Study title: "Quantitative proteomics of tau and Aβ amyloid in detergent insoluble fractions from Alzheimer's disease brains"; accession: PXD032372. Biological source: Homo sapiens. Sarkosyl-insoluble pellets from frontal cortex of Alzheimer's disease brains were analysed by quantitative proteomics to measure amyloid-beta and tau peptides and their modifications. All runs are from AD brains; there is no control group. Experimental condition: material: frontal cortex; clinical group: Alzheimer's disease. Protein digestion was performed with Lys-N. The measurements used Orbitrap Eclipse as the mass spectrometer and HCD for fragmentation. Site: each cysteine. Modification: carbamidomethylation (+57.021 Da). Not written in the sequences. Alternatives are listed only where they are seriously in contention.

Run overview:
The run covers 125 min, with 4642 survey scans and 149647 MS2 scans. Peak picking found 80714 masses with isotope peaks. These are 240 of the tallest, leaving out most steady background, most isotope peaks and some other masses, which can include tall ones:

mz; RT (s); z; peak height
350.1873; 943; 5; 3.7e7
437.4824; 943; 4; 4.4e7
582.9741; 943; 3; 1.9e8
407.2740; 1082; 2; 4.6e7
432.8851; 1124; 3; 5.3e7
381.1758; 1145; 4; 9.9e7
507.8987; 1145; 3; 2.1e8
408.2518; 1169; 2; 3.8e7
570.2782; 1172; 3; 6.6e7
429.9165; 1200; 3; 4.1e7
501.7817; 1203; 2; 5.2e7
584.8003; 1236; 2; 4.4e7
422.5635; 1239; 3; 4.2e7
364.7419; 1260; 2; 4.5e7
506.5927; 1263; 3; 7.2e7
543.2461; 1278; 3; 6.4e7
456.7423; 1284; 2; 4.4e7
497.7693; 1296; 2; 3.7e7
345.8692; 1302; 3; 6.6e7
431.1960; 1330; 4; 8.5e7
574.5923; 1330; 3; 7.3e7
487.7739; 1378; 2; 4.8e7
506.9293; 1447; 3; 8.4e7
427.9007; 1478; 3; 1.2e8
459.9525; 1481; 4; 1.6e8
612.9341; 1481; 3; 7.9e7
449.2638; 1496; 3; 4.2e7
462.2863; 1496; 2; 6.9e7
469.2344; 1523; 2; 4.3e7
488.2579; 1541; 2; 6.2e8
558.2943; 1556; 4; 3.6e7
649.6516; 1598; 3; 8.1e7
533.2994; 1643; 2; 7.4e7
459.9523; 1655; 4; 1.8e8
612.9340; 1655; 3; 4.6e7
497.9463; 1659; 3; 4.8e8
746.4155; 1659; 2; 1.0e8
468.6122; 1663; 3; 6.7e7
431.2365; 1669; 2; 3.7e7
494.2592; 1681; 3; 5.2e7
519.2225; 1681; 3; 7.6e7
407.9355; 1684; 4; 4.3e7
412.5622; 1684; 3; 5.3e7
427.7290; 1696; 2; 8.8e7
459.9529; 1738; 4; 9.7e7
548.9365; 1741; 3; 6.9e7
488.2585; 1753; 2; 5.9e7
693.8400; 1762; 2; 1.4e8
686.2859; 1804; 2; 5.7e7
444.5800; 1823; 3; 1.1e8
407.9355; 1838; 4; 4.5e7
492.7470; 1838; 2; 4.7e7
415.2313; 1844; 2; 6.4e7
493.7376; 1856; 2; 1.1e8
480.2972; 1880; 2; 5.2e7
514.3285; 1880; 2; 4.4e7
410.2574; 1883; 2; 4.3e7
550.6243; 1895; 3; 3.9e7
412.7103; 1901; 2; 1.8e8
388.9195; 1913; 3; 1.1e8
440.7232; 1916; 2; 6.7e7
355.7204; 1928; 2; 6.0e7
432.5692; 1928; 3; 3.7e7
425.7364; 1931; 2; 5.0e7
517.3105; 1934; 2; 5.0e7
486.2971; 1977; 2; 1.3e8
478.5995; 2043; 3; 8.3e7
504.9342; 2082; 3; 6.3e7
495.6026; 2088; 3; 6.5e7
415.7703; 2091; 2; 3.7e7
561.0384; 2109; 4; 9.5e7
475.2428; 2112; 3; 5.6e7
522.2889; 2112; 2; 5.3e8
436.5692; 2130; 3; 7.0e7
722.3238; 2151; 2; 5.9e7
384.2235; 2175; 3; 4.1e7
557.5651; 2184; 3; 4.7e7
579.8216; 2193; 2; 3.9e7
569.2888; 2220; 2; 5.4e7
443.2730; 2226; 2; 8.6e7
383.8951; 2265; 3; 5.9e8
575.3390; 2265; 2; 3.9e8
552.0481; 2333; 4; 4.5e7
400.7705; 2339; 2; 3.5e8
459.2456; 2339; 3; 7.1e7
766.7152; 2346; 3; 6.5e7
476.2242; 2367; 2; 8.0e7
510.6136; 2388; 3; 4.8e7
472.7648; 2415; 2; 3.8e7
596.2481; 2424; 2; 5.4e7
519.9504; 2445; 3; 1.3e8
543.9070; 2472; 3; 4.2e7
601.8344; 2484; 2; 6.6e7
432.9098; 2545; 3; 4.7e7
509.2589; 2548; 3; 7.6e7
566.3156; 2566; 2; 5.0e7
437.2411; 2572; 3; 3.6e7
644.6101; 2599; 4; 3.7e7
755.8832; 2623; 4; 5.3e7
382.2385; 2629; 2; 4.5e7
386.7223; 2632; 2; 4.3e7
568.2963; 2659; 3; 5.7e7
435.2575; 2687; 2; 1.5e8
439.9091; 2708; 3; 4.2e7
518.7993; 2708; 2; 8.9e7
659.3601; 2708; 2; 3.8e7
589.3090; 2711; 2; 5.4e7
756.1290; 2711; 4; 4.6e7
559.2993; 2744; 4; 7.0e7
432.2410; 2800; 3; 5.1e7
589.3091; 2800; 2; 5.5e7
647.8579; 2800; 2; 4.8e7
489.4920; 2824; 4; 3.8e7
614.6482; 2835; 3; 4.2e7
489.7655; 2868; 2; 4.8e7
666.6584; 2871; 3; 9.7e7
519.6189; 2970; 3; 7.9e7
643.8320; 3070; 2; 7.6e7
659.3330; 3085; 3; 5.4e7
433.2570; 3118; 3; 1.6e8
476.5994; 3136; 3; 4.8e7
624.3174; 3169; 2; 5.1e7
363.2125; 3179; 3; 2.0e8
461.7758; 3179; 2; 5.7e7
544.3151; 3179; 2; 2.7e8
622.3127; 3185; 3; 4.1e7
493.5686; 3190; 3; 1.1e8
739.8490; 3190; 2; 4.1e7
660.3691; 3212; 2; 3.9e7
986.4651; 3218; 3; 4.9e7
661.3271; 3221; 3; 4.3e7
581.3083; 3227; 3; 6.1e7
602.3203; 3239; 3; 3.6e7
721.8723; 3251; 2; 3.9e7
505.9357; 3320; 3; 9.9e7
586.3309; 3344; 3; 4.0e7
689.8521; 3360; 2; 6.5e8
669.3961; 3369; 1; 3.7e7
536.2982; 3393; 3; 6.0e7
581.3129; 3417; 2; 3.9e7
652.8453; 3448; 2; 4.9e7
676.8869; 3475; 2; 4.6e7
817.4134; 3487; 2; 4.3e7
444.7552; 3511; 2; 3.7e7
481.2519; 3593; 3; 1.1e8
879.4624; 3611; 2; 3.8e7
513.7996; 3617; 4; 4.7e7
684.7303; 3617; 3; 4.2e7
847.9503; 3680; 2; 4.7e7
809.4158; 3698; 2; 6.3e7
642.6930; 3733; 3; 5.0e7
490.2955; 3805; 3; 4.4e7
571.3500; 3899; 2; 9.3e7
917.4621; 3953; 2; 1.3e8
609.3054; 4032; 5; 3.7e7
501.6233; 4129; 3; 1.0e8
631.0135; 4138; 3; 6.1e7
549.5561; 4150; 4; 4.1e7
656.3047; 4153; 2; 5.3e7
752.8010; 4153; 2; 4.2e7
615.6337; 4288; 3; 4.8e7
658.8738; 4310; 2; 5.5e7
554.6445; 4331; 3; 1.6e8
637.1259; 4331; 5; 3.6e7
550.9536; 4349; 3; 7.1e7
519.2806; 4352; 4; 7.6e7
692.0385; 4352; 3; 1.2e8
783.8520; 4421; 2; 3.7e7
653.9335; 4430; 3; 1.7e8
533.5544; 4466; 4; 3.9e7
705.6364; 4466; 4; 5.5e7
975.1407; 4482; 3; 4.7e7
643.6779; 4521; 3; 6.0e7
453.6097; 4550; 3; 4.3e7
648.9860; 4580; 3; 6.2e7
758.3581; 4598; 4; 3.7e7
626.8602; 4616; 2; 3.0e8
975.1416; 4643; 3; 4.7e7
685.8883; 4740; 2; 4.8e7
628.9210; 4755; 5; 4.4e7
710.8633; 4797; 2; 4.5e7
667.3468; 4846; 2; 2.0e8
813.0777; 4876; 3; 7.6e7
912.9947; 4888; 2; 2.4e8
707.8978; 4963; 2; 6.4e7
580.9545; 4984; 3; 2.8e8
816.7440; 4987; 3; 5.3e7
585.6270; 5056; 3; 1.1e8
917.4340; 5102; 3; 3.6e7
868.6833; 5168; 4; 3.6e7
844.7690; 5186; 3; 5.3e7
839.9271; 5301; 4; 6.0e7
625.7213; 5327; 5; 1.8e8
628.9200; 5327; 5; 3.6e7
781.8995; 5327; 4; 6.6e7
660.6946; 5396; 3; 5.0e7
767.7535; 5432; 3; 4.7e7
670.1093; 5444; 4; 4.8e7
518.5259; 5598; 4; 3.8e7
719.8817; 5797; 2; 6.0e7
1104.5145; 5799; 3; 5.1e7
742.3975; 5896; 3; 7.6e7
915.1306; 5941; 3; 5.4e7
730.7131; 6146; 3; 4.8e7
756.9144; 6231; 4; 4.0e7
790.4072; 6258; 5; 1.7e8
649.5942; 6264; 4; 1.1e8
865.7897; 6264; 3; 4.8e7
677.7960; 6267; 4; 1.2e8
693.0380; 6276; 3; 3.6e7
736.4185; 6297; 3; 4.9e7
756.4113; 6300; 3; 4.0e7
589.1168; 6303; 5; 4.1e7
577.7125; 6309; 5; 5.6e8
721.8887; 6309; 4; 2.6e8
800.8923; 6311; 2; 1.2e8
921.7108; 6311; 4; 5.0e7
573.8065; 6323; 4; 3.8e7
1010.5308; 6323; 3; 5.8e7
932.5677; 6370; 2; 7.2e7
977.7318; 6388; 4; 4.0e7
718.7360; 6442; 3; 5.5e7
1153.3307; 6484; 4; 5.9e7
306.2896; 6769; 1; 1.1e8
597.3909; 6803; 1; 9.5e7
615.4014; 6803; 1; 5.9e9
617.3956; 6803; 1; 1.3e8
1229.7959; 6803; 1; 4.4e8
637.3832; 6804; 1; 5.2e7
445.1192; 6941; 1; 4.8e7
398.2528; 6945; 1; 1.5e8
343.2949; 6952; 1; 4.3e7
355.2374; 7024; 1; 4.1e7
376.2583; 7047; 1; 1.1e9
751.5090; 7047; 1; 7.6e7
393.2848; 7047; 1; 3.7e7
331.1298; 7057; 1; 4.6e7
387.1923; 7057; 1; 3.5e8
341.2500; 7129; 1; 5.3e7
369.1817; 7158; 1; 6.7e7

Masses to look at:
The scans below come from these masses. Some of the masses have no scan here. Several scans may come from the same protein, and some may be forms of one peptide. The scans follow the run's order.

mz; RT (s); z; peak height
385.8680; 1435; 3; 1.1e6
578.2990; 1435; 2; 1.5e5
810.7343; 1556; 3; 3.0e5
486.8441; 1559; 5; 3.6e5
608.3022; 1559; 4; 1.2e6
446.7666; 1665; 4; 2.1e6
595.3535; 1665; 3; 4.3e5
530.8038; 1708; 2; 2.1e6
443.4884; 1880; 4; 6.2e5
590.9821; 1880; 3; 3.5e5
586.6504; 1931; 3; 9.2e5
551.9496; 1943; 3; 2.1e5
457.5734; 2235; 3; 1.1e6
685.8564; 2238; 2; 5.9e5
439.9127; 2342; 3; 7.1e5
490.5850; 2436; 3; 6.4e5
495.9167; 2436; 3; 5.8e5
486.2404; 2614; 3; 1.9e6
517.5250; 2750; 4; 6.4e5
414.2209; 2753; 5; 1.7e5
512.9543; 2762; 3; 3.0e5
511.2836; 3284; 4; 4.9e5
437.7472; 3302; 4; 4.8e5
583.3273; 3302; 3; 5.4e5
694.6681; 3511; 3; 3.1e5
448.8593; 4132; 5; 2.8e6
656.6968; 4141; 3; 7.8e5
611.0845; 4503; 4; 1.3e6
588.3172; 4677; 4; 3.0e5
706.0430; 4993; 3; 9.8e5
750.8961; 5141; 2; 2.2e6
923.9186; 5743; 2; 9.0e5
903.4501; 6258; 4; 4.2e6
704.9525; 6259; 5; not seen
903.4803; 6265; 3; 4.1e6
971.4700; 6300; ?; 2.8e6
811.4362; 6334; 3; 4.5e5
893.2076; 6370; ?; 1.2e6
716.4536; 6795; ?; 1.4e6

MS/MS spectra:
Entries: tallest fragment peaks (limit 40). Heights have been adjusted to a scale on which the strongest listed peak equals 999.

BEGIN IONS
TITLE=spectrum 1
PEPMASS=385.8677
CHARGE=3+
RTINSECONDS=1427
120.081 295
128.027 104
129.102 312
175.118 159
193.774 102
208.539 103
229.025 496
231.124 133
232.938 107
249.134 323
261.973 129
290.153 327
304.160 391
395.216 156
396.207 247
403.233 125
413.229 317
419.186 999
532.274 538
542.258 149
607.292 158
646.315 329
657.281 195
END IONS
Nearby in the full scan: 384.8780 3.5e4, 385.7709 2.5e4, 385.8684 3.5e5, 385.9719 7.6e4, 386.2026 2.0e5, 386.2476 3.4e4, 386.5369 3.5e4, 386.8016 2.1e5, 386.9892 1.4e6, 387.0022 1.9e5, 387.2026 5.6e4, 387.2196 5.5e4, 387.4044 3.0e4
Annotation: y2 (304.16), y3 (419.19), y4 (532.27), y5 (646.32), b3 (413.23), b2-NH3 (249.13), b3-H2O (395.22), b3-NH3 (396.21), b5-NH3 (607.29), immonium F (120.08)
Best candidate: KHFPNIDRE (prob. 99%)

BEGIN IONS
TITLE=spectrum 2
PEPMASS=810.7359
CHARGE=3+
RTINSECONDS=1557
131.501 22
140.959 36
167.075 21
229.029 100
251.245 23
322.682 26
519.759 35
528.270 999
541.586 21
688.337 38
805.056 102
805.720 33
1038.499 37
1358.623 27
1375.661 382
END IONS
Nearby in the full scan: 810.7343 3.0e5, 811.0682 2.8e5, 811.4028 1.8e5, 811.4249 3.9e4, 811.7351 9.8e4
Annotation: y7^2 (322.68), y12^2 (528.27), b12 (1375.66), b12^2 (688.34), y12-NH3 (1038.50), y12-NH3^2 (519.76), b12-NH3 (1358.62), p-NH3^3 (805.06)
Best candidate: KLGRCESQSTLDPGAGEARAGGGR (prob. 60%)

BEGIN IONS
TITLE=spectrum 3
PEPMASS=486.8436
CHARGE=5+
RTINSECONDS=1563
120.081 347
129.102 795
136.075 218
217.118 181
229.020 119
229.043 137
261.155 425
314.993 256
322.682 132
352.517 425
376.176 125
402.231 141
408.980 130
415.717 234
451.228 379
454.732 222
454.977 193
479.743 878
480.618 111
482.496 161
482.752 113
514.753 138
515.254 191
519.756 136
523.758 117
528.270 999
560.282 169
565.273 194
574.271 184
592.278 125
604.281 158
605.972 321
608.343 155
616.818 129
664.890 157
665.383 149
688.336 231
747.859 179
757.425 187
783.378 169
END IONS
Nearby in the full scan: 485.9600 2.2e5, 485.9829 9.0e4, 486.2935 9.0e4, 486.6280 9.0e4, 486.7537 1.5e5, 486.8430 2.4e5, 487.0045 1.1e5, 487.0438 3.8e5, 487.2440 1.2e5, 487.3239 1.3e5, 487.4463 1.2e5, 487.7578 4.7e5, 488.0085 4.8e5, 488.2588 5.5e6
Annotation: y7^2 (322.68), y9^2 (415.72), y10^2 (451.23), y11^2 (479.74), y12^2 (528.27), y12^3 (352.52), b9^2 (523.76), b10^2 (574.27), b12^2 (688.34), y12-NH3^2 (519.76), b9-H2O^2 (514.75), b10-H2O^2 (565.27)
Best candidate: KLGRCESQSTLDPGAGEARAGGGR (prob. 90%)

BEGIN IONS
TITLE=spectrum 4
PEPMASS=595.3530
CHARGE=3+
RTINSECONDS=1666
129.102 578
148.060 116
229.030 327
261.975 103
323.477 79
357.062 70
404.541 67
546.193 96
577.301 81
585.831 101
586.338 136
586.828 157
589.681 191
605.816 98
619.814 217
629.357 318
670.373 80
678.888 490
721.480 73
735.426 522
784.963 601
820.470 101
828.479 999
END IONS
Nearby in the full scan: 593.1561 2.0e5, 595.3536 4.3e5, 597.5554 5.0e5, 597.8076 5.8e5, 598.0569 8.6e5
Annotation: y10^2 (585.83), y11^2 (629.36), y12^2 (678.89), y13^2 (735.43), y14^2 (784.96), y15^2 (828.48), y12-NH3^2 (670.37), p-NH3^3 (589.68), y10^2+i (586.34)
Best candidate: KSVLVSAGNVKRERIQ (prob. 90%)

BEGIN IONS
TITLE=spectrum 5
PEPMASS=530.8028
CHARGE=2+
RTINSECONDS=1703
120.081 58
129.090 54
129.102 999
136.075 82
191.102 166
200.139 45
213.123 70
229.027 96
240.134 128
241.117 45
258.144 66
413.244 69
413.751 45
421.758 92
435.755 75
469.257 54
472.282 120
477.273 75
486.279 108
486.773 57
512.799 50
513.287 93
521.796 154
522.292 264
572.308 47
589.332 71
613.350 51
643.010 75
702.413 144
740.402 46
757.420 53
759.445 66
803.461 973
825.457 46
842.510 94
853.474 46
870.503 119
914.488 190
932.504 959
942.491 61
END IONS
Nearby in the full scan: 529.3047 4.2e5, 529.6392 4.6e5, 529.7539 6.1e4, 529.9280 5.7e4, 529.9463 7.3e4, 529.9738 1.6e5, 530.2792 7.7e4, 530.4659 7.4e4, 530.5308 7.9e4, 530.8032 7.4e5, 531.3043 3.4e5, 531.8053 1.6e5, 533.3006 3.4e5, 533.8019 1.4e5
Annotation: y2 (191.10), y5 (589.33), y6 (702.41), y7 (803.46), y8 (932.50), b2 (258.14), b6 (757.42), b7 (870.50), b7^2 (435.76), b8^2 (486.28), y5-NH3 (572.31), y8-H2O (914.49), b2-H2O (240.13), b2-NH3 (241.12), b7-NH3 (853.47), b8-H2O^2 (477.27), a7 (842.51), p-H2O^2 (521.80), p-NH3^2 (522.29)
Best candidate: KETIRELTA (prob. 99%)

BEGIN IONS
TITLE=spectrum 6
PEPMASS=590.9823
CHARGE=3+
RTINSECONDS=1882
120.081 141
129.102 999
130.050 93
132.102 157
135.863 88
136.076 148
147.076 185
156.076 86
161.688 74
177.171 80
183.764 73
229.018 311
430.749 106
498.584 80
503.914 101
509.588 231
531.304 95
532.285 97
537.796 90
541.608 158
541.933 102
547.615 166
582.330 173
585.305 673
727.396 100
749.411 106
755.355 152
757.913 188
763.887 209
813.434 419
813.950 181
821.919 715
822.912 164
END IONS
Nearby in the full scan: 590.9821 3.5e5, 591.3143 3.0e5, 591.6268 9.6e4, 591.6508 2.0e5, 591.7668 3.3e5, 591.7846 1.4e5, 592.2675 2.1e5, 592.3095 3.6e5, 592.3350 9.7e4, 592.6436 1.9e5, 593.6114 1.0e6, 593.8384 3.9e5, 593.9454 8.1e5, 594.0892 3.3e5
Annotation: y1 (132.10), y7^2 (430.75), y9^2 (537.80), y14^2 (821.92), b5 (582.33), b13^2 (763.89), b13-NH3^2 (755.36), p-NH3^3 (585.31)
Best candidate: KAERPDVDEKRSDLL (prob. 90%)

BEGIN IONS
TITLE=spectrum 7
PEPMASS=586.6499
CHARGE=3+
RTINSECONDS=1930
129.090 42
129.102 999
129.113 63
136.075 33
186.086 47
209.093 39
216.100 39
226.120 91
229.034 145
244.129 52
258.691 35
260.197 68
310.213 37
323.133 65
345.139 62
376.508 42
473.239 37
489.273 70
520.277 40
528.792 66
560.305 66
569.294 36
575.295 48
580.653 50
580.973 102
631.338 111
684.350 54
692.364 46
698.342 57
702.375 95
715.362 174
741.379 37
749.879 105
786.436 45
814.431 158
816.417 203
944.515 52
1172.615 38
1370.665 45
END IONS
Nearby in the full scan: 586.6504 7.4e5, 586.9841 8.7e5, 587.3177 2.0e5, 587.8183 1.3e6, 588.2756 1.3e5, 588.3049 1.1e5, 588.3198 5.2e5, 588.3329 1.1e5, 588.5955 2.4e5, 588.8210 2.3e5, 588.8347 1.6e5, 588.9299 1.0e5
Annotation: y2 (260.20), y4 (489.27), y5 (560.31), y6 (631.34), y7 (702.38), y8 (816.42), y9 (944.52), y11 (1172.62), b4 (473.24), b6 (715.36), b7 (814.43), b9^2 (528.79), b13^2 (692.36), b14^2 (749.88), b5-NH3 (569.29), b6-NH3 (698.34), b9-NH3^2 (520.28), b14-NH3^2 (741.38), a7 (786.44), p-H2O^3 (580.65), p-NH3^3 (580.97), internal NA (186.09), internal DK (244.13), internal SQE (345.14)
Best candidate: KSQELEVKNAAANDKL (prob. 99%)

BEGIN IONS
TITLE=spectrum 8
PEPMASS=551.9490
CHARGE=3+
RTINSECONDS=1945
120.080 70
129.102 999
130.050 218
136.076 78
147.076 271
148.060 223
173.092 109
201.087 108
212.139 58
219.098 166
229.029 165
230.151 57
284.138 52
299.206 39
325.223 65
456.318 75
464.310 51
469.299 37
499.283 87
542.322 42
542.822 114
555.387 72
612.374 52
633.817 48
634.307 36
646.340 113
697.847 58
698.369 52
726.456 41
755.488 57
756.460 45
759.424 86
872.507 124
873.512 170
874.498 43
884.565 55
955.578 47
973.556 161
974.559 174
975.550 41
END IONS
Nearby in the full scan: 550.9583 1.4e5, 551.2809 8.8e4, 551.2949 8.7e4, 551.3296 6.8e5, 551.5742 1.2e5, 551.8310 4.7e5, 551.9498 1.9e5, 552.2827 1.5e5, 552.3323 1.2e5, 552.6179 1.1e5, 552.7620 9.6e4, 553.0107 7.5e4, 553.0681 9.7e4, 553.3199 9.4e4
Annotation: y1 (147.08), b3 (325.22), b11^2 (633.82), b13^2 (697.85), y1-NH3 (130.05)
Best candidate: KPVKPVEDEDEAGLQ (prob. 90%)
Apparently also in the isolation window: KTLIKVAEAE, 2+, precursor 551.33. Ions: y1 (148.06), y2 (219.10), b2 (230.15), b4 (456.32), y6 (646.34), y7 (759.42), y8 (872.51), y9 (973.56)

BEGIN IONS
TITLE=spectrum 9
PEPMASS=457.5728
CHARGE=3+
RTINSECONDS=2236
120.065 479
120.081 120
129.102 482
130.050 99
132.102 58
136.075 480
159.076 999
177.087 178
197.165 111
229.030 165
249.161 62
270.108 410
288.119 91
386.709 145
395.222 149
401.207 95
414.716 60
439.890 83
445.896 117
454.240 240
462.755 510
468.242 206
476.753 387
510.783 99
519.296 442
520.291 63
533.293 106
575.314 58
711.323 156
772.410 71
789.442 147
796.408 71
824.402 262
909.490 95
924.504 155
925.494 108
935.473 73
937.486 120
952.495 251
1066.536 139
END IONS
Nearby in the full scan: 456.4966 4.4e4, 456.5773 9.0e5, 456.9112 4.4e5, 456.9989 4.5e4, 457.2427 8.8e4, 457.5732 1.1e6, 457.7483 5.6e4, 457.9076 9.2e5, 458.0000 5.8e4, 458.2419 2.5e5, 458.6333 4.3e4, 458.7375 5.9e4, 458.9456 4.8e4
Annotation: y1 (120.07), y2 (177.09), b6 (789.44), b6^2 (395.22), b7 (952.50), b7^2 (476.75), b8^2 (533.29), y2-H2O (159.08), y3-H2O (288.12), y4-H2O (401.21), b6-NH3 (772.41), b6-NH3^2 (386.71), b7-NH3 (935.47), b7-NH3^2 (468.24), a7 (924.50), immonium Y (136.08)
Best candidate: KLNRYNYIEGT (prob. 99%)

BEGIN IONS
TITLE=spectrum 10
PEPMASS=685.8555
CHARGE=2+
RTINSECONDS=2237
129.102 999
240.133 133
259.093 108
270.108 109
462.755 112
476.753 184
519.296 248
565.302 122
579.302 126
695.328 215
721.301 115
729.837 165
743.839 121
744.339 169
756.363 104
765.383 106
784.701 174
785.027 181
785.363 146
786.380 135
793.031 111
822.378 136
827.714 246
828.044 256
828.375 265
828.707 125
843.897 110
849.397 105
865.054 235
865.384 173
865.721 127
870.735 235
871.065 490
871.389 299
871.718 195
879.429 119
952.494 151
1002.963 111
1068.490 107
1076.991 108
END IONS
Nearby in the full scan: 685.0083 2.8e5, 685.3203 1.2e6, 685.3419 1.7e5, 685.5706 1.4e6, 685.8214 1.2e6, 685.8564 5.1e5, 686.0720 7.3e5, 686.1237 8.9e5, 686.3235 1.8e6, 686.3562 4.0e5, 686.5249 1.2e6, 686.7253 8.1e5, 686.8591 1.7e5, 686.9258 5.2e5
Annotation: b7 (952.49), b7^2 (476.75)
Best candidate: KLNRYNYIEGT (prob. 60%)

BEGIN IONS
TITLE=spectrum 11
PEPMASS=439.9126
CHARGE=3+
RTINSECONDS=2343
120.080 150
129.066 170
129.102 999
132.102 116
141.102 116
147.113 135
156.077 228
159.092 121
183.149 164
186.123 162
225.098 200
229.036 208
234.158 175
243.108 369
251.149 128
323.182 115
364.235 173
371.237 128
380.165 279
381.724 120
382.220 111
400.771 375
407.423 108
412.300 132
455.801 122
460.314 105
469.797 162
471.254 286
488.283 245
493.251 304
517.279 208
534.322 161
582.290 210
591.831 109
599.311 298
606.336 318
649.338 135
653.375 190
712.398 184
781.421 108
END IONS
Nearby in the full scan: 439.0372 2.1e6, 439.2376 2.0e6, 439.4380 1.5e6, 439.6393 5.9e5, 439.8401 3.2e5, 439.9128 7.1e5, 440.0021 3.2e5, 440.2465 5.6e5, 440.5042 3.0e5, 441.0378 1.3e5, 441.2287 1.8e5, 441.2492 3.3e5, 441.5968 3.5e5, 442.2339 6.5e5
Annotation: y1 (156.08), y2 (243.11), y3 (380.17), y4 (493.25), y5 (606.34), b5 (471.25), b6 (599.31), b7 (712.40), y2-H2O (225.10), b6-NH3 (582.29), internal LLH (364.24)
Best candidate: KDVGAQILLHSH (prob. 99%)

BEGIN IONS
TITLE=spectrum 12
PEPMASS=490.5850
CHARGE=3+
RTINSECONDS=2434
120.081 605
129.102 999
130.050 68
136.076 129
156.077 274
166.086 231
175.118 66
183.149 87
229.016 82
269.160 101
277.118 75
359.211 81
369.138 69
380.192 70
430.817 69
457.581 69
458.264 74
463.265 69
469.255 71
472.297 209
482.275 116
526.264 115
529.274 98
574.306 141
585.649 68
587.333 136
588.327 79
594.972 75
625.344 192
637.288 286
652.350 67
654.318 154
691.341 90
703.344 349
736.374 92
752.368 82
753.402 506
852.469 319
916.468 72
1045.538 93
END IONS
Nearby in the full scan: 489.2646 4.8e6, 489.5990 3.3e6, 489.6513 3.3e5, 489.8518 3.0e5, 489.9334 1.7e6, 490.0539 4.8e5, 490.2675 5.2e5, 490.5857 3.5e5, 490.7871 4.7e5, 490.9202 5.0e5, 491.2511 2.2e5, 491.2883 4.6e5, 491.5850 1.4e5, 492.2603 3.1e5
Annotation: y1 (156.08), y2 (269.16), y4 (526.26), y5 (654.32), b3 (359.21), b5 (574.31), b6 (703.34), y3-NH3 (380.19), y5-NH3 (637.29)
Best candidate: KVMSQEIQEQLH (prob. 99%)
Apparently also in the isolation window: KVQGVFFR, 2+, precursor 490.79. Ions: y1 (175.12), y3 (469.26), y5 (625.34), y6 (753.40), y7 (852.47)

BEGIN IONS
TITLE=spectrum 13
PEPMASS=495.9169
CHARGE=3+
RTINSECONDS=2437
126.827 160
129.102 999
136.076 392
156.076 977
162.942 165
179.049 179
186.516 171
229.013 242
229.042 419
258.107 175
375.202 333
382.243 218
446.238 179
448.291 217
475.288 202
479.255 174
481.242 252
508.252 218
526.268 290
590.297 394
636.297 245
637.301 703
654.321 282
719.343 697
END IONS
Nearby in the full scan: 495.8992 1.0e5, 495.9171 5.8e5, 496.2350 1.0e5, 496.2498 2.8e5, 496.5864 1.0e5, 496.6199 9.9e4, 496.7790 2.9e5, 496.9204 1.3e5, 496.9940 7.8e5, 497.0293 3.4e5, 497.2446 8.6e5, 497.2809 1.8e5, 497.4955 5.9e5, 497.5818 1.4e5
Against scan 12, this peptide measures about 16.00 Da heavier. Shared peaks include that scan's y1, y4 and y5. Moved by the same mass: scan 12's b3 to 375.20, b5 to 590.30, b6 to 719.34.
Annotation: y1 (156.08), y4 (526.27), y5 (654.32), b3 (375.20), b5 (590.30), b6 (719.34), y4-H2O (508.25), y5-NH3 (637.30), internal QE (258.11)
Best candidate: KVM[Oxidation]SQEIQEQLH (prob. 99%)

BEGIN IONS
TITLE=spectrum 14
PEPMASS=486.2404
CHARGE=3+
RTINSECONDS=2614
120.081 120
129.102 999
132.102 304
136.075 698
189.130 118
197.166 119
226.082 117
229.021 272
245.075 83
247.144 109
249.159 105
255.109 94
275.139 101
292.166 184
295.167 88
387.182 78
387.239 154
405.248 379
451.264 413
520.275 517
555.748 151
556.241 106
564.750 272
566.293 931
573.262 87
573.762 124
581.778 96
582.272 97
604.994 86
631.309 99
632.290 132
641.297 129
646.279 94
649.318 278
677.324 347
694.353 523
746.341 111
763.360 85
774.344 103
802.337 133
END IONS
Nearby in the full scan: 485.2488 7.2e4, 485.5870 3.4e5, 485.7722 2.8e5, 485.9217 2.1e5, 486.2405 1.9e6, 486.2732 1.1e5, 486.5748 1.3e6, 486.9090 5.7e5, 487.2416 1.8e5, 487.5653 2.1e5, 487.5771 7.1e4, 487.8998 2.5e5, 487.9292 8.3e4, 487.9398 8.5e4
Annotation: y1 (132.10), y2 (295.17), y3 (451.26), y4 (566.29), y5 (694.35), b2 (292.17), b3 (405.25), b4 (520.28), b5 (649.32), b6 (763.36), b9^2 (581.78), y5-NH3 (677.32), b2-NH3 (275.14), b3-H2O (387.24), b5-H2O (631.31), b5-NH3 (632.29), b6-NH3 (746.34), b9-NH3^2 (573.26), internal DE (245.08), immonium Y (136.08)
Best candidate: KYIDENQDRYI (prob. 99%)

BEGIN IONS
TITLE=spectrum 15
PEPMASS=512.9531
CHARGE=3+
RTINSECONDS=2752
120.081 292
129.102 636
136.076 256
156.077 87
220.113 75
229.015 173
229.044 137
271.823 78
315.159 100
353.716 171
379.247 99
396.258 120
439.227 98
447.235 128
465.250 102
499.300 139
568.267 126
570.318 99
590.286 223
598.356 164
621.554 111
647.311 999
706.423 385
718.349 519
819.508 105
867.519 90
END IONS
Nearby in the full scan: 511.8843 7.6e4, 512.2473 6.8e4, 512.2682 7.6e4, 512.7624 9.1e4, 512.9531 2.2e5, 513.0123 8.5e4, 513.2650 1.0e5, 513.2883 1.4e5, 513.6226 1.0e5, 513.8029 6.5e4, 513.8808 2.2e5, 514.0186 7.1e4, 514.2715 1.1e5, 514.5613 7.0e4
Annotation: y5 (590.29), y6 (647.31), y7 (718.35), b3 (379.25), b6 (706.42), b6^2 (353.72), b7 (819.51)
Best candidate: KLHLVDLAGSERQA (prob. 90%)

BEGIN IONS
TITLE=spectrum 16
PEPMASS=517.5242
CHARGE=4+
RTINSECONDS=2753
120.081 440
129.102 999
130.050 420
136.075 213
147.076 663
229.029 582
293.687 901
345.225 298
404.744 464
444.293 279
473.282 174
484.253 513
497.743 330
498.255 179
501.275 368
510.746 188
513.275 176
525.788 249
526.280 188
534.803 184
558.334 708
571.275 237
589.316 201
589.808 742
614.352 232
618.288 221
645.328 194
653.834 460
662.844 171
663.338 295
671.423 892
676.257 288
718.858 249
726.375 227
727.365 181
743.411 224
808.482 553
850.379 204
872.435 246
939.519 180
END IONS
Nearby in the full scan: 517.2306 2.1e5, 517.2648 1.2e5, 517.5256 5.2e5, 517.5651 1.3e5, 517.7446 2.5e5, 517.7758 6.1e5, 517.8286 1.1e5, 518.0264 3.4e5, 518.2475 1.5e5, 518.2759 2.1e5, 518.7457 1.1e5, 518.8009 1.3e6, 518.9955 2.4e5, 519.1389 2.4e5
Annotation: y3 (345.23), y4 (444.29), y5 (558.33), y6 (671.42), y7 (808.48), y7^2 (404.74), y8 (939.52), y11^2 (662.84), y12^2 (727.37), b4 (501.28), b5 (614.35), b6 (743.41), b7 (872.44), y9-NH3^2 (525.79), y10-NH3^2 (589.81), y11-H2O^2 (653.83), y12-NH3^2 (718.86), b4-NH3 (484.25), b6-NH3 (726.38), a4 (473.28), p-NH3^4 (513.28)
Best candidate: KRSELEEQQMHLNVGLR (prob. 99%)

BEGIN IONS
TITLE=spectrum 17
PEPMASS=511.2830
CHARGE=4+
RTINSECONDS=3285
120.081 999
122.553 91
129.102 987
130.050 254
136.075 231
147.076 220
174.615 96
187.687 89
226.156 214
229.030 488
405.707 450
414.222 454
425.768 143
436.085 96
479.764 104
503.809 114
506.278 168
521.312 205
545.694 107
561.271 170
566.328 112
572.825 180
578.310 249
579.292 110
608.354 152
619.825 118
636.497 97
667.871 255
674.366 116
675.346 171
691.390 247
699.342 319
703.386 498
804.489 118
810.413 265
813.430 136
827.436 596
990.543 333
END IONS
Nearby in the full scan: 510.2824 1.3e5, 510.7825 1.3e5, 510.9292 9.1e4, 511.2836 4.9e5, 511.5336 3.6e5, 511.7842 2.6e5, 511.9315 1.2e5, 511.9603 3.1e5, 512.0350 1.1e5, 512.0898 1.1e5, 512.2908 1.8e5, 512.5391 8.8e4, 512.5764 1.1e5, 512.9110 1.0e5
Annotation: y1 (147.08), y4 (578.31), y5 (691.39), y8 (990.54), y10^2 (608.35), b7 (827.44), b7^2 (414.22), b11^2 (619.83), y1-NH3 (130.05), y4-NH3 (561.27), y5-NH3 (674.37), b7-NH3 (810.41), b7-NH3^2 (405.71), internal PK (226.16), immonium F (120.08)
Best candidate: KARINEDPKDALLRQFQ (prob. 90%)

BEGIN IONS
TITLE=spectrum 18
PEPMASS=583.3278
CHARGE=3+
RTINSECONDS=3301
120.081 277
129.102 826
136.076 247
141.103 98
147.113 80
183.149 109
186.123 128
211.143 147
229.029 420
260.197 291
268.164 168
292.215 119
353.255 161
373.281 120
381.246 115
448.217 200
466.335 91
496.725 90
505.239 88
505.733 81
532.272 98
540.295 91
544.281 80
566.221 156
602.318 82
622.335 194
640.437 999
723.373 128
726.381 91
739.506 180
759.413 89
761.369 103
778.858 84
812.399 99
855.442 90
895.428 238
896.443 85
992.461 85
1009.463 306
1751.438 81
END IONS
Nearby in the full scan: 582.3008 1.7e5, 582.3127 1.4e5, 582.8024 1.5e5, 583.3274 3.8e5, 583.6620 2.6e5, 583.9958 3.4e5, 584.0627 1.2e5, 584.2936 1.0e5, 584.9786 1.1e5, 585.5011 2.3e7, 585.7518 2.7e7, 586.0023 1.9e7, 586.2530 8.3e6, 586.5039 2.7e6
Annotation: y1 (147.11), y2 (260.20), y3 (373.28), y5^2 (292.22), y6 (640.44), y7 (739.51), b5 (622.34), b6 (723.37), b8 (895.43), b8^2 (448.22), b9 (1009.46), b9^2 (505.24), y1-H2O (129.10), b9-NH3^2 (496.73), internal PL-CO (183.15), internal PL (211.14), internal GPL (268.16), internal GPLI (381.25)
Best candidate: KHNELTGDNVGPLILK (prob. 99%)

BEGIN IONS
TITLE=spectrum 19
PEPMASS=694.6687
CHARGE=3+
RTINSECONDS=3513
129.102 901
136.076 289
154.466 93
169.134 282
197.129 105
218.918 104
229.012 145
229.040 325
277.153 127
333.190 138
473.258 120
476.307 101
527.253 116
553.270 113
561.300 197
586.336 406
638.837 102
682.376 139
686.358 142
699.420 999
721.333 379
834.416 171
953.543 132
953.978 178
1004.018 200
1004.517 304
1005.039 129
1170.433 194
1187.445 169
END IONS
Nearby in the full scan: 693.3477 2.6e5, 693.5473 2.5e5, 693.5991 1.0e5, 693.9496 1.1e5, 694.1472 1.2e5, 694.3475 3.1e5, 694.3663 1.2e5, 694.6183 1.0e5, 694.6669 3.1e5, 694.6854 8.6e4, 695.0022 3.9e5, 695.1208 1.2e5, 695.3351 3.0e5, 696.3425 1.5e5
Annotation: y12 (1187.45), b4 (473.26), b5 (586.34), b6 (699.42), y12-NH3 (1170.43)
Best candidate: KNVMLLPVGSADDGAHSQNE (prob. 60%)
Apparently also in the isolation window: KNLNEKDYELLCLDGTR, 3+, precursor 694.35. Ions: y3 (333.19), y5 (561.30), y6 (721.33), y7 (834.42)

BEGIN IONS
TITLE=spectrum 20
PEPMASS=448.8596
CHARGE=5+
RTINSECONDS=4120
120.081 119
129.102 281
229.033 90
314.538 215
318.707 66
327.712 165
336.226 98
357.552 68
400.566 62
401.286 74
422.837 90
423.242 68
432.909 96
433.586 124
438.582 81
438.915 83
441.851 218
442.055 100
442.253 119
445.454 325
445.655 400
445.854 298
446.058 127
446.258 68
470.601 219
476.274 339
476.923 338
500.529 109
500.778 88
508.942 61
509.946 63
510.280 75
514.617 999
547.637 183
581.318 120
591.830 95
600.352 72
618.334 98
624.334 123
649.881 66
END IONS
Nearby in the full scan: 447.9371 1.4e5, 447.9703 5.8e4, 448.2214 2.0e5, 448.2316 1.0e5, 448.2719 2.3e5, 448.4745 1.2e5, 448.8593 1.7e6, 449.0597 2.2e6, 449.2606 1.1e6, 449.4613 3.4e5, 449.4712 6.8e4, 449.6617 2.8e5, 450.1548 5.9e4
Annotation: y3 (401.29), y7^3 (314.54), y8^3 (357.55), y9^2 (600.35), y9^3 (400.57), y10^2 (649.88), y10^3 (433.59), y11^3 (476.27), y12^3 (514.62), y13^3 (547.64), y14^3 (581.32), y15^3 (624.33), y17^5 (423.24), y9-NH3^2 (591.83), p-NH3^5 (445.45), p-NH3^5+i (445.66), p-NH3^5+2i (445.85), p-NH3^5+3i (446.06)
Best candidate: KIKETVDQVEELRRDLRI (prob. 99%)

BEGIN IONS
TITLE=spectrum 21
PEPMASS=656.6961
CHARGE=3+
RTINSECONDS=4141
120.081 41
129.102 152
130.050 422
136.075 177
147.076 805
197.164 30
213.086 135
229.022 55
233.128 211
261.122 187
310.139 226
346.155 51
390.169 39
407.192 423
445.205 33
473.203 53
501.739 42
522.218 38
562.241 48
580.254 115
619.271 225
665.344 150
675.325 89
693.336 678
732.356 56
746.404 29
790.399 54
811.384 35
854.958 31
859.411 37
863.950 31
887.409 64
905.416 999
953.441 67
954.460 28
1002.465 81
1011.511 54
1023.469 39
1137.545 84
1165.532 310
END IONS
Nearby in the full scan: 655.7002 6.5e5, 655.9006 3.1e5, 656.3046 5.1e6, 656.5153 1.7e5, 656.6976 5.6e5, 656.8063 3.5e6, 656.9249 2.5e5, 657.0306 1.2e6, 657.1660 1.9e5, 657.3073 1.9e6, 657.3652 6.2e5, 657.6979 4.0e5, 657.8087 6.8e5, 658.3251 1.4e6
Annotation: y6 (746.40), y8 (1011.51), y15^2 (863.95), y1-H2O (130.05), y15-H2O^2 (854.96)
Best candidate: KIETALTSLHQRISELE (prob. 60%)
Apparently also in the isolation window: KGCSFLPDPYQ, 2+, precursor 656.30. Ions: y1 (147.08), y2 (310.14), b3 (346.16), y3 (407.19), y4 (522.22), b5 (580.25), y5 (619.27), b6 (693.34), y6 (732.36), b8 (905.42), b9 (1002.47), b10 (1165.53)

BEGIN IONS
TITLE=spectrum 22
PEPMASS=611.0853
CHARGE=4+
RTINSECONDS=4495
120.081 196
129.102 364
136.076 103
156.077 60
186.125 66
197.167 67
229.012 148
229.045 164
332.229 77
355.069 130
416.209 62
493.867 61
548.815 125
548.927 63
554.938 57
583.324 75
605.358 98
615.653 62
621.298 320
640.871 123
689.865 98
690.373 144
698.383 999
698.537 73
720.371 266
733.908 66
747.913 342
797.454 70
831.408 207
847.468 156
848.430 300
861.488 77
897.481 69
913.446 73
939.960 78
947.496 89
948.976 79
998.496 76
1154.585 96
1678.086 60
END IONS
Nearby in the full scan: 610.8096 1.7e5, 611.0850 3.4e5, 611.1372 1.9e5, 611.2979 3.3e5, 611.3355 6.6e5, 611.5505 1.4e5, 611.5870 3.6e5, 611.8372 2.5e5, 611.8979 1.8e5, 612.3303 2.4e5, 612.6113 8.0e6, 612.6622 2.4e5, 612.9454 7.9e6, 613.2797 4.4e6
Annotation: y3 (332.23), y5 (621.30), y6 (720.37), y7 (848.43), y8 (947.50), b9^2 (548.82), b10^2 (605.36), b11^2 (640.87), b12^2 (698.38), b13^2 (747.91), b14^2 (797.45), b15^2 (861.49), y1-H2O (129.10), y7-NH3 (831.41), y7-NH3^2 (416.21), b12-NH3^2 (689.87), internal GK (186.13), b12-NH3^2+i (690.37)
Best candidate: KLLQDVRQDLADVVQVCEGKK (prob. 90%)

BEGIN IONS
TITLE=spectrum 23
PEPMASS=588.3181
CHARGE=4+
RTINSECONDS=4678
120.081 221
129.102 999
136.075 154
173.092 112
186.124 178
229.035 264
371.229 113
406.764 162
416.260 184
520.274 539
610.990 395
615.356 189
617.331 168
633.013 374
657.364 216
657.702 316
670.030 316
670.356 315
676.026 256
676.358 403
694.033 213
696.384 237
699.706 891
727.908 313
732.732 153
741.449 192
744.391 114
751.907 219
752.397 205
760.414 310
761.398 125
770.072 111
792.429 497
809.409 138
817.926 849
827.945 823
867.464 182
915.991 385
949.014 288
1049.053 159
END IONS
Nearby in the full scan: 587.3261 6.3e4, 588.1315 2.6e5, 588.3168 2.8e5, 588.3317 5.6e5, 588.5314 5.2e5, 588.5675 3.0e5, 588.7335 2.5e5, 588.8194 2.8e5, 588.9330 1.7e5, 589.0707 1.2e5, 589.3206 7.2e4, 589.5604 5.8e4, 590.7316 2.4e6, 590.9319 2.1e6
Annotation: y11^2 (696.38), y12^2 (760.41), y13^2 (817.93), y14^2 (867.46), y15^2 (915.99), y15^3 (610.99), b4 (520.27), b5 (617.33), y12-NH3^2 (751.91), y13-NH3^2 (809.41), immonium Y (136.08)
Best candidate: KDYIPVDQEELRDYVKARL (prob. 90%)

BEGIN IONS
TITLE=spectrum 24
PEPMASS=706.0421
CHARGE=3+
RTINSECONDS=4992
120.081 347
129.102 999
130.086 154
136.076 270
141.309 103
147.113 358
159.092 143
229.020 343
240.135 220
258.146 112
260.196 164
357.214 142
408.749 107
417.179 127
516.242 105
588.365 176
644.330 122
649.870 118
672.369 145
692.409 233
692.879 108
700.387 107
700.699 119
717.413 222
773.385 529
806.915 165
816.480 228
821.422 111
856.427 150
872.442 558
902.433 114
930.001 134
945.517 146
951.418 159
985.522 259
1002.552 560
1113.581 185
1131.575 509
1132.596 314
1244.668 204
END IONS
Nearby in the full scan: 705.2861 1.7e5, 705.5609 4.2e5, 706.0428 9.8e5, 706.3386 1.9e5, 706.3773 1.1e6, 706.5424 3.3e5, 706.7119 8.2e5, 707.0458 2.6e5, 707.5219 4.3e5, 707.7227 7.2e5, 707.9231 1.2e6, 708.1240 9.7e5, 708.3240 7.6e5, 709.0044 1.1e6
Annotation: y1 (147.11), y2 (260.20), y5 (588.37), y6 (717.41), y7 (816.48), y7^2 (408.75), y8 (945.52), y9 (1002.55), y10 (1131.58), y11 (1244.67), y12^2 (672.37), y16^2 (930.00), b2 (258.15), b3 (357.21), b5 (644.33), b6 (773.39), b7 (872.44), b8 (985.52), y1-H2O (129.10), y1-NH3 (130.09), y6-NH3 (700.39), y10-H2O (1113.58), y14-NH3^2 (821.42), b2-H2O (240.14), internal EVTW (516.24), immonium W (159.09)
Best candidate: KEVTWEVLEGEVEKEALK (prob. 99%)

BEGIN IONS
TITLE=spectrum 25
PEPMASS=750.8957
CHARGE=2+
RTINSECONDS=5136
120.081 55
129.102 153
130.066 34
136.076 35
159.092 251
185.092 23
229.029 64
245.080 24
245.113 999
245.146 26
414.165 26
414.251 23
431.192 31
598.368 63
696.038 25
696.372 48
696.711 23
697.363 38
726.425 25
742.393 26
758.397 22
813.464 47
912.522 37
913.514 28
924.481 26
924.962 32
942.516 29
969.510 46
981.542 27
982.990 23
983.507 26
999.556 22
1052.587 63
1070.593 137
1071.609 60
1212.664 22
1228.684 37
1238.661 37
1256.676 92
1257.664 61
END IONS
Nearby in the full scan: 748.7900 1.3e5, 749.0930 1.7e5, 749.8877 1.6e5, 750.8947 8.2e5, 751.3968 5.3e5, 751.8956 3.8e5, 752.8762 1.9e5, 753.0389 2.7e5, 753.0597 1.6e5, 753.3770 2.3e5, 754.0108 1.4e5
Annotation: y2 (245.11), y3 (431.19), b3 (414.25), b5 (598.37), b6 (726.43), b7 (813.46), b8 (912.52), b9 (999.56), b10 (1070.59), b11 (1256.68), b9-H2O (981.54), b10-H2O (1052.59), b11-H2O (1238.66), a11 (1228.68), immonium W (159.09)
Best candidate: KWVAIQSVSAWPE (prob. 99%)

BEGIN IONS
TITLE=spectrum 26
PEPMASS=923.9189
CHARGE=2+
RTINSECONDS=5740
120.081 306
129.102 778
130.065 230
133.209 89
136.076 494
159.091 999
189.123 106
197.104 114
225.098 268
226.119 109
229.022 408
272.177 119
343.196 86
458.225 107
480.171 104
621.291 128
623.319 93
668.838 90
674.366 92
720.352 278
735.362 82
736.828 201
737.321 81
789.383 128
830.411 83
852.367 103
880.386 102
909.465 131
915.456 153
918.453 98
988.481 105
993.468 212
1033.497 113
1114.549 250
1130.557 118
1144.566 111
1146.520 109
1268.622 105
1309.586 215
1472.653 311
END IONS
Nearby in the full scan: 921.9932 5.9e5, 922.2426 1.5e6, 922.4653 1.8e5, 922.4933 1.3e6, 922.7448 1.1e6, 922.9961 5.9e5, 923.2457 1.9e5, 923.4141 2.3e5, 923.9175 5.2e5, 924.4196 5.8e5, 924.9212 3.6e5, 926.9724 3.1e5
Annotation: y2 (189.12), b3 (343.20), b4 (458.23), b5 (621.29), b6 (720.35), b7 (880.39), b8 (993.47), b11 (1309.59), b12 (1472.65), b12^2 (736.83), b2-H2O (226.12), internal SDNY (480.17), immonium Y (136.08), immonium W (159.09)
Best candidate: KDVDYVCISDNYWLG (prob. 99%)

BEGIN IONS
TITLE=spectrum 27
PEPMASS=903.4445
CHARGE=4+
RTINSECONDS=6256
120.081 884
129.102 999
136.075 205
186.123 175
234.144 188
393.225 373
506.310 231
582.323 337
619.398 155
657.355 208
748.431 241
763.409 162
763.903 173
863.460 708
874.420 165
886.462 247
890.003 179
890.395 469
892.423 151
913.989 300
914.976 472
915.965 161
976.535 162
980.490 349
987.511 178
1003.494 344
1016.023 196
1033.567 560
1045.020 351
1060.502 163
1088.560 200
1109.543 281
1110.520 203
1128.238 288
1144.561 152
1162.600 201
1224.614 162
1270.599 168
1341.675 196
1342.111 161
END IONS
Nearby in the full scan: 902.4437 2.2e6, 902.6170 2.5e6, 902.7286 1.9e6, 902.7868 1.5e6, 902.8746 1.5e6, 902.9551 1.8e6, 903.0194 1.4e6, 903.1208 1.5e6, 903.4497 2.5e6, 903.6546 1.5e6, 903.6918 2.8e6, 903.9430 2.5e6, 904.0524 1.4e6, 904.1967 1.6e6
Annotation: y3 (393.23), y4 (506.31), y5 (619.40), y6 (748.43), y7 (863.46), y8 (976.54), y9 (1033.57), y10 (1162.60), b6 (657.36), b15^2 (886.46), b16^2 (914.98), b17^2 (980.49), b18^2 (1045.02), b19^2 (1109.54), b20-NH3^2 (1144.56), immonium F (120.08)
Best candidate: KTGQEIPVNVRFCLEGMEESGSEGLDELIFAR (prob. 90%)

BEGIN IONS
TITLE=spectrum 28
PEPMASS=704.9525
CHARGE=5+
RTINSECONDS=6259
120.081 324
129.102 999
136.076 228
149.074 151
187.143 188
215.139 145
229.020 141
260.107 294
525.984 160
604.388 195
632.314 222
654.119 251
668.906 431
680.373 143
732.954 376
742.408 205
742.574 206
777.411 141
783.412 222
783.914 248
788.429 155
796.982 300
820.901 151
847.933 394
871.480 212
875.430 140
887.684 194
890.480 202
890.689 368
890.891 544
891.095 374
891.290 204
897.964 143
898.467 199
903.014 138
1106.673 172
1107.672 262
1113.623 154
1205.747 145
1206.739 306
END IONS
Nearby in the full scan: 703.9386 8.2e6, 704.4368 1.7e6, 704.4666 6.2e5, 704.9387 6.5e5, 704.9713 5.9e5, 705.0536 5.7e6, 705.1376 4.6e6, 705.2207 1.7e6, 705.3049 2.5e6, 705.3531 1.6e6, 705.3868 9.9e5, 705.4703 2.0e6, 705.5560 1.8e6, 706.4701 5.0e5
Annotation: y6 (680.37), y13^2 (783.41), y14^2 (847.93), immonium Y (136.08), y13^2+i (783.91)
Best candidate: KLEDDAKDNQQKANEVEQMIRDLEASIARY (prob. 60%)

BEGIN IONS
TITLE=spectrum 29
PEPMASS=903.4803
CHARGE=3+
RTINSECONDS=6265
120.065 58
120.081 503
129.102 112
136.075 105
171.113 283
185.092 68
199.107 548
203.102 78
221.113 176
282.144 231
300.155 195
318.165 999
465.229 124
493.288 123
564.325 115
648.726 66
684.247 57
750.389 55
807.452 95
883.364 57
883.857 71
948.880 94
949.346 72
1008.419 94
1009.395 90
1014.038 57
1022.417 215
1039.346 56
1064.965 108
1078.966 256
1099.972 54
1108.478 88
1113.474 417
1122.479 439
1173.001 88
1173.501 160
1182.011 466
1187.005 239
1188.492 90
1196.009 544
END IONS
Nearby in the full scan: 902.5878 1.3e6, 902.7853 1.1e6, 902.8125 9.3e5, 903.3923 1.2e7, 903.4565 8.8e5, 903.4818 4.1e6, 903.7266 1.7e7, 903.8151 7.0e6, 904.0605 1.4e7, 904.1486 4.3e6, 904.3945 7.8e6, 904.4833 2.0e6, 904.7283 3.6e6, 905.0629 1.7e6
Annotation: y1 (120.07), y4-H2O (465.23), immonium F (120.08), immonium Y (136.08)
Best candidate: KFSIRLVPNMTPEVVGEQVTSYLT (prob. 60%)

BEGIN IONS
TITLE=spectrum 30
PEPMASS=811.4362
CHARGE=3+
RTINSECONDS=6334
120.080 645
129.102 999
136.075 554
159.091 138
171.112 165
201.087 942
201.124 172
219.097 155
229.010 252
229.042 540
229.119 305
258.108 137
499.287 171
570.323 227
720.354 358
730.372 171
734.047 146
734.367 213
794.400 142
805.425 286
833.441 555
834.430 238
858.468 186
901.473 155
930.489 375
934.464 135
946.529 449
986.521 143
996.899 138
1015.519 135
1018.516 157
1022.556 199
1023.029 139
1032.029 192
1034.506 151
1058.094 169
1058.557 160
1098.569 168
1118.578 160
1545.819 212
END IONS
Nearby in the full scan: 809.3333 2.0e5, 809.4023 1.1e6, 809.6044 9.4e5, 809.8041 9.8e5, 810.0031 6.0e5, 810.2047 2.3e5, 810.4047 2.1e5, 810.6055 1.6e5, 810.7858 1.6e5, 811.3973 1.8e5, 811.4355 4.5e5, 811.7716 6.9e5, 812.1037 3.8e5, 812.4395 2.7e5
Annotation: y2 (219.10), b6 (720.35), b7 (833.44), b8 (946.53), b14 (1545.82), b17^2 (930.49), b19^2 (1022.56), y2-H2O (201.09), p-H2O^3 (805.43), immonium Y (136.08)
Best candidate: KEEYAVLISEAQAIKADLAAVEA (prob. 90%)

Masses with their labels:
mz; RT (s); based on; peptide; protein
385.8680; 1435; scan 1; KHFPNIDRE; DYNC1H1
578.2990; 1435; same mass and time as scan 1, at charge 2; KHFPNIDRE; DYNC1H1
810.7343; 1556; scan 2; KLGRCESQSTLDPGAGEARAGGGR (uncertain); NPTX1, if the peptide is right
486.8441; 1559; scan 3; KLGRCESQSTLDPGAGEARAGGGR; NPTX1
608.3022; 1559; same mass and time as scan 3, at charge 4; KLGRCESQSTLDPGAGEARAGGGR; NPTX1
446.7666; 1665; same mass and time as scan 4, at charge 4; KSVLVSAGNVKRERIQ; DYNC1H1
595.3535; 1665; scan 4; KSVLVSAGNVKRERIQ; DYNC1H1
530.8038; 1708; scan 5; KETIRELTA; NPTX1
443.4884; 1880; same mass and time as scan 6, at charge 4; KAERPDVDEKRSDLL; DYNC1H1
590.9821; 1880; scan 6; KAERPDVDEKRSDLL; DYNC1H1
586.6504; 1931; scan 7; KSQELEVKNAAANDKL; DYNC1H1
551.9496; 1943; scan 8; KPVKPVEDEDEAGLQ; PCDH1
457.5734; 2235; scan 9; KLNRYNYIEGT; CNDP2
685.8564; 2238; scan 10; KLNRYNYIEGT (uncertain); CNDP2, if the peptide is right
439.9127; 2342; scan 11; KDVGAQILLHSH; CNDP2
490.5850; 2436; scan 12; KVMSQEIQEQLH; DYNC1H1
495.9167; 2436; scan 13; KVM[Oxidation]SQEIQEQLH; DYNC1H1
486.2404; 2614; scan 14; KYIDENQDRYI; CNDP2
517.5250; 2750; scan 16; KRSELEEQQMHLNVGLR; DYNC1H1
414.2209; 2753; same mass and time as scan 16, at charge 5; KRSELEEQQMHLNVGLR; DYNC1H1
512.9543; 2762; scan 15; KLHLVDLAGSERQA; KIF3A
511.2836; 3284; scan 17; KARINEDPKDALLRQFQ; KIF3A
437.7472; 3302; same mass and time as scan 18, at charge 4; KHNELTGDNVGPLILK; CISD2
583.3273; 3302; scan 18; KHNELTGDNVGPLILK; CISD2
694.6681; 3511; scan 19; KNVMLLPVGSADDGAHSQNE (uncertain); CNDP2, if the peptide is right
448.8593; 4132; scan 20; KIKETVDQVEELRRDLRI; DYNC1H1
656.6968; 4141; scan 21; KIETALTSLHQRISELE (uncertain); NPTX1, if the peptide is right
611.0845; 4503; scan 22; KLLQDVRQDLADVVQVCEGKK; DYNC1H1
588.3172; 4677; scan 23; KDYIPVDQEELRDYVKARL; DYNC1H1
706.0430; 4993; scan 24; KEVTWEVLEGEVEKEALK; SSB
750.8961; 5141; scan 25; KWVAIQSVSAWPE; CNDP2
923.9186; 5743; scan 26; KDVDYVCISDNYWLG; CNDP2
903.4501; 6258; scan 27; KTGQEIPVNVRFCLEGMEESGSEGLDELIFAR; CNDP2
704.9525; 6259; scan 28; KLEDDAKDNQQKANEVEQMIRDLEASIARY (uncertain); DYNC1H1, if the peptide is right
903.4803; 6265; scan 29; KFSIRLVPNMTPEVVGEQVTSYLT (uncertain); CNDP2, if the peptide is right
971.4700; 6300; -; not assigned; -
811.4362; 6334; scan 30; KEEYAVLISEAQAIKADLAAVEA; DYNC1H1
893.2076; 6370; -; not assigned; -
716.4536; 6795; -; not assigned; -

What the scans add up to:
- Scans 1, 4, 6, 7, 12, 13, 16, 20, 22, 23 and 30: 10 peptides of Cytoplasmic dynein 1 heavy chain 1 (DYNC1H1, Q14204). These scans cover residues 2094-2109, 2856-2864, 2879-2897, 3190-3240, 3254-3265, 3448-3470, 3718-3732 and 4422-4442 of its 4646 residues. Scan 28 may belong here too.
- Scans 3 and 5: 2 peptides of Neuronal pentraxin-1 (NPTX1, Q15818). These scans cover residues 76-108 of its 432 residues. Scans 2 and 21 may belong here too.
- Scans 9, 11, 14, 25, 26 and 27: 6 peptides of Cytosolic non-specific dipeptidase (CNDP2, Q96KP4). These scans cover residues 9-19, 24-36, 149-180, 186-200, 289-300 and 450-460 of its 475 residues. Scans 10, 19 and 29 may belong here too.
- Scans 15 and 17: 2 peptides of Kinesin-like protein KIF3A (KIF3A, Q9Y496). These scans cover residues 245-258 and 348-364 of its 699 residues.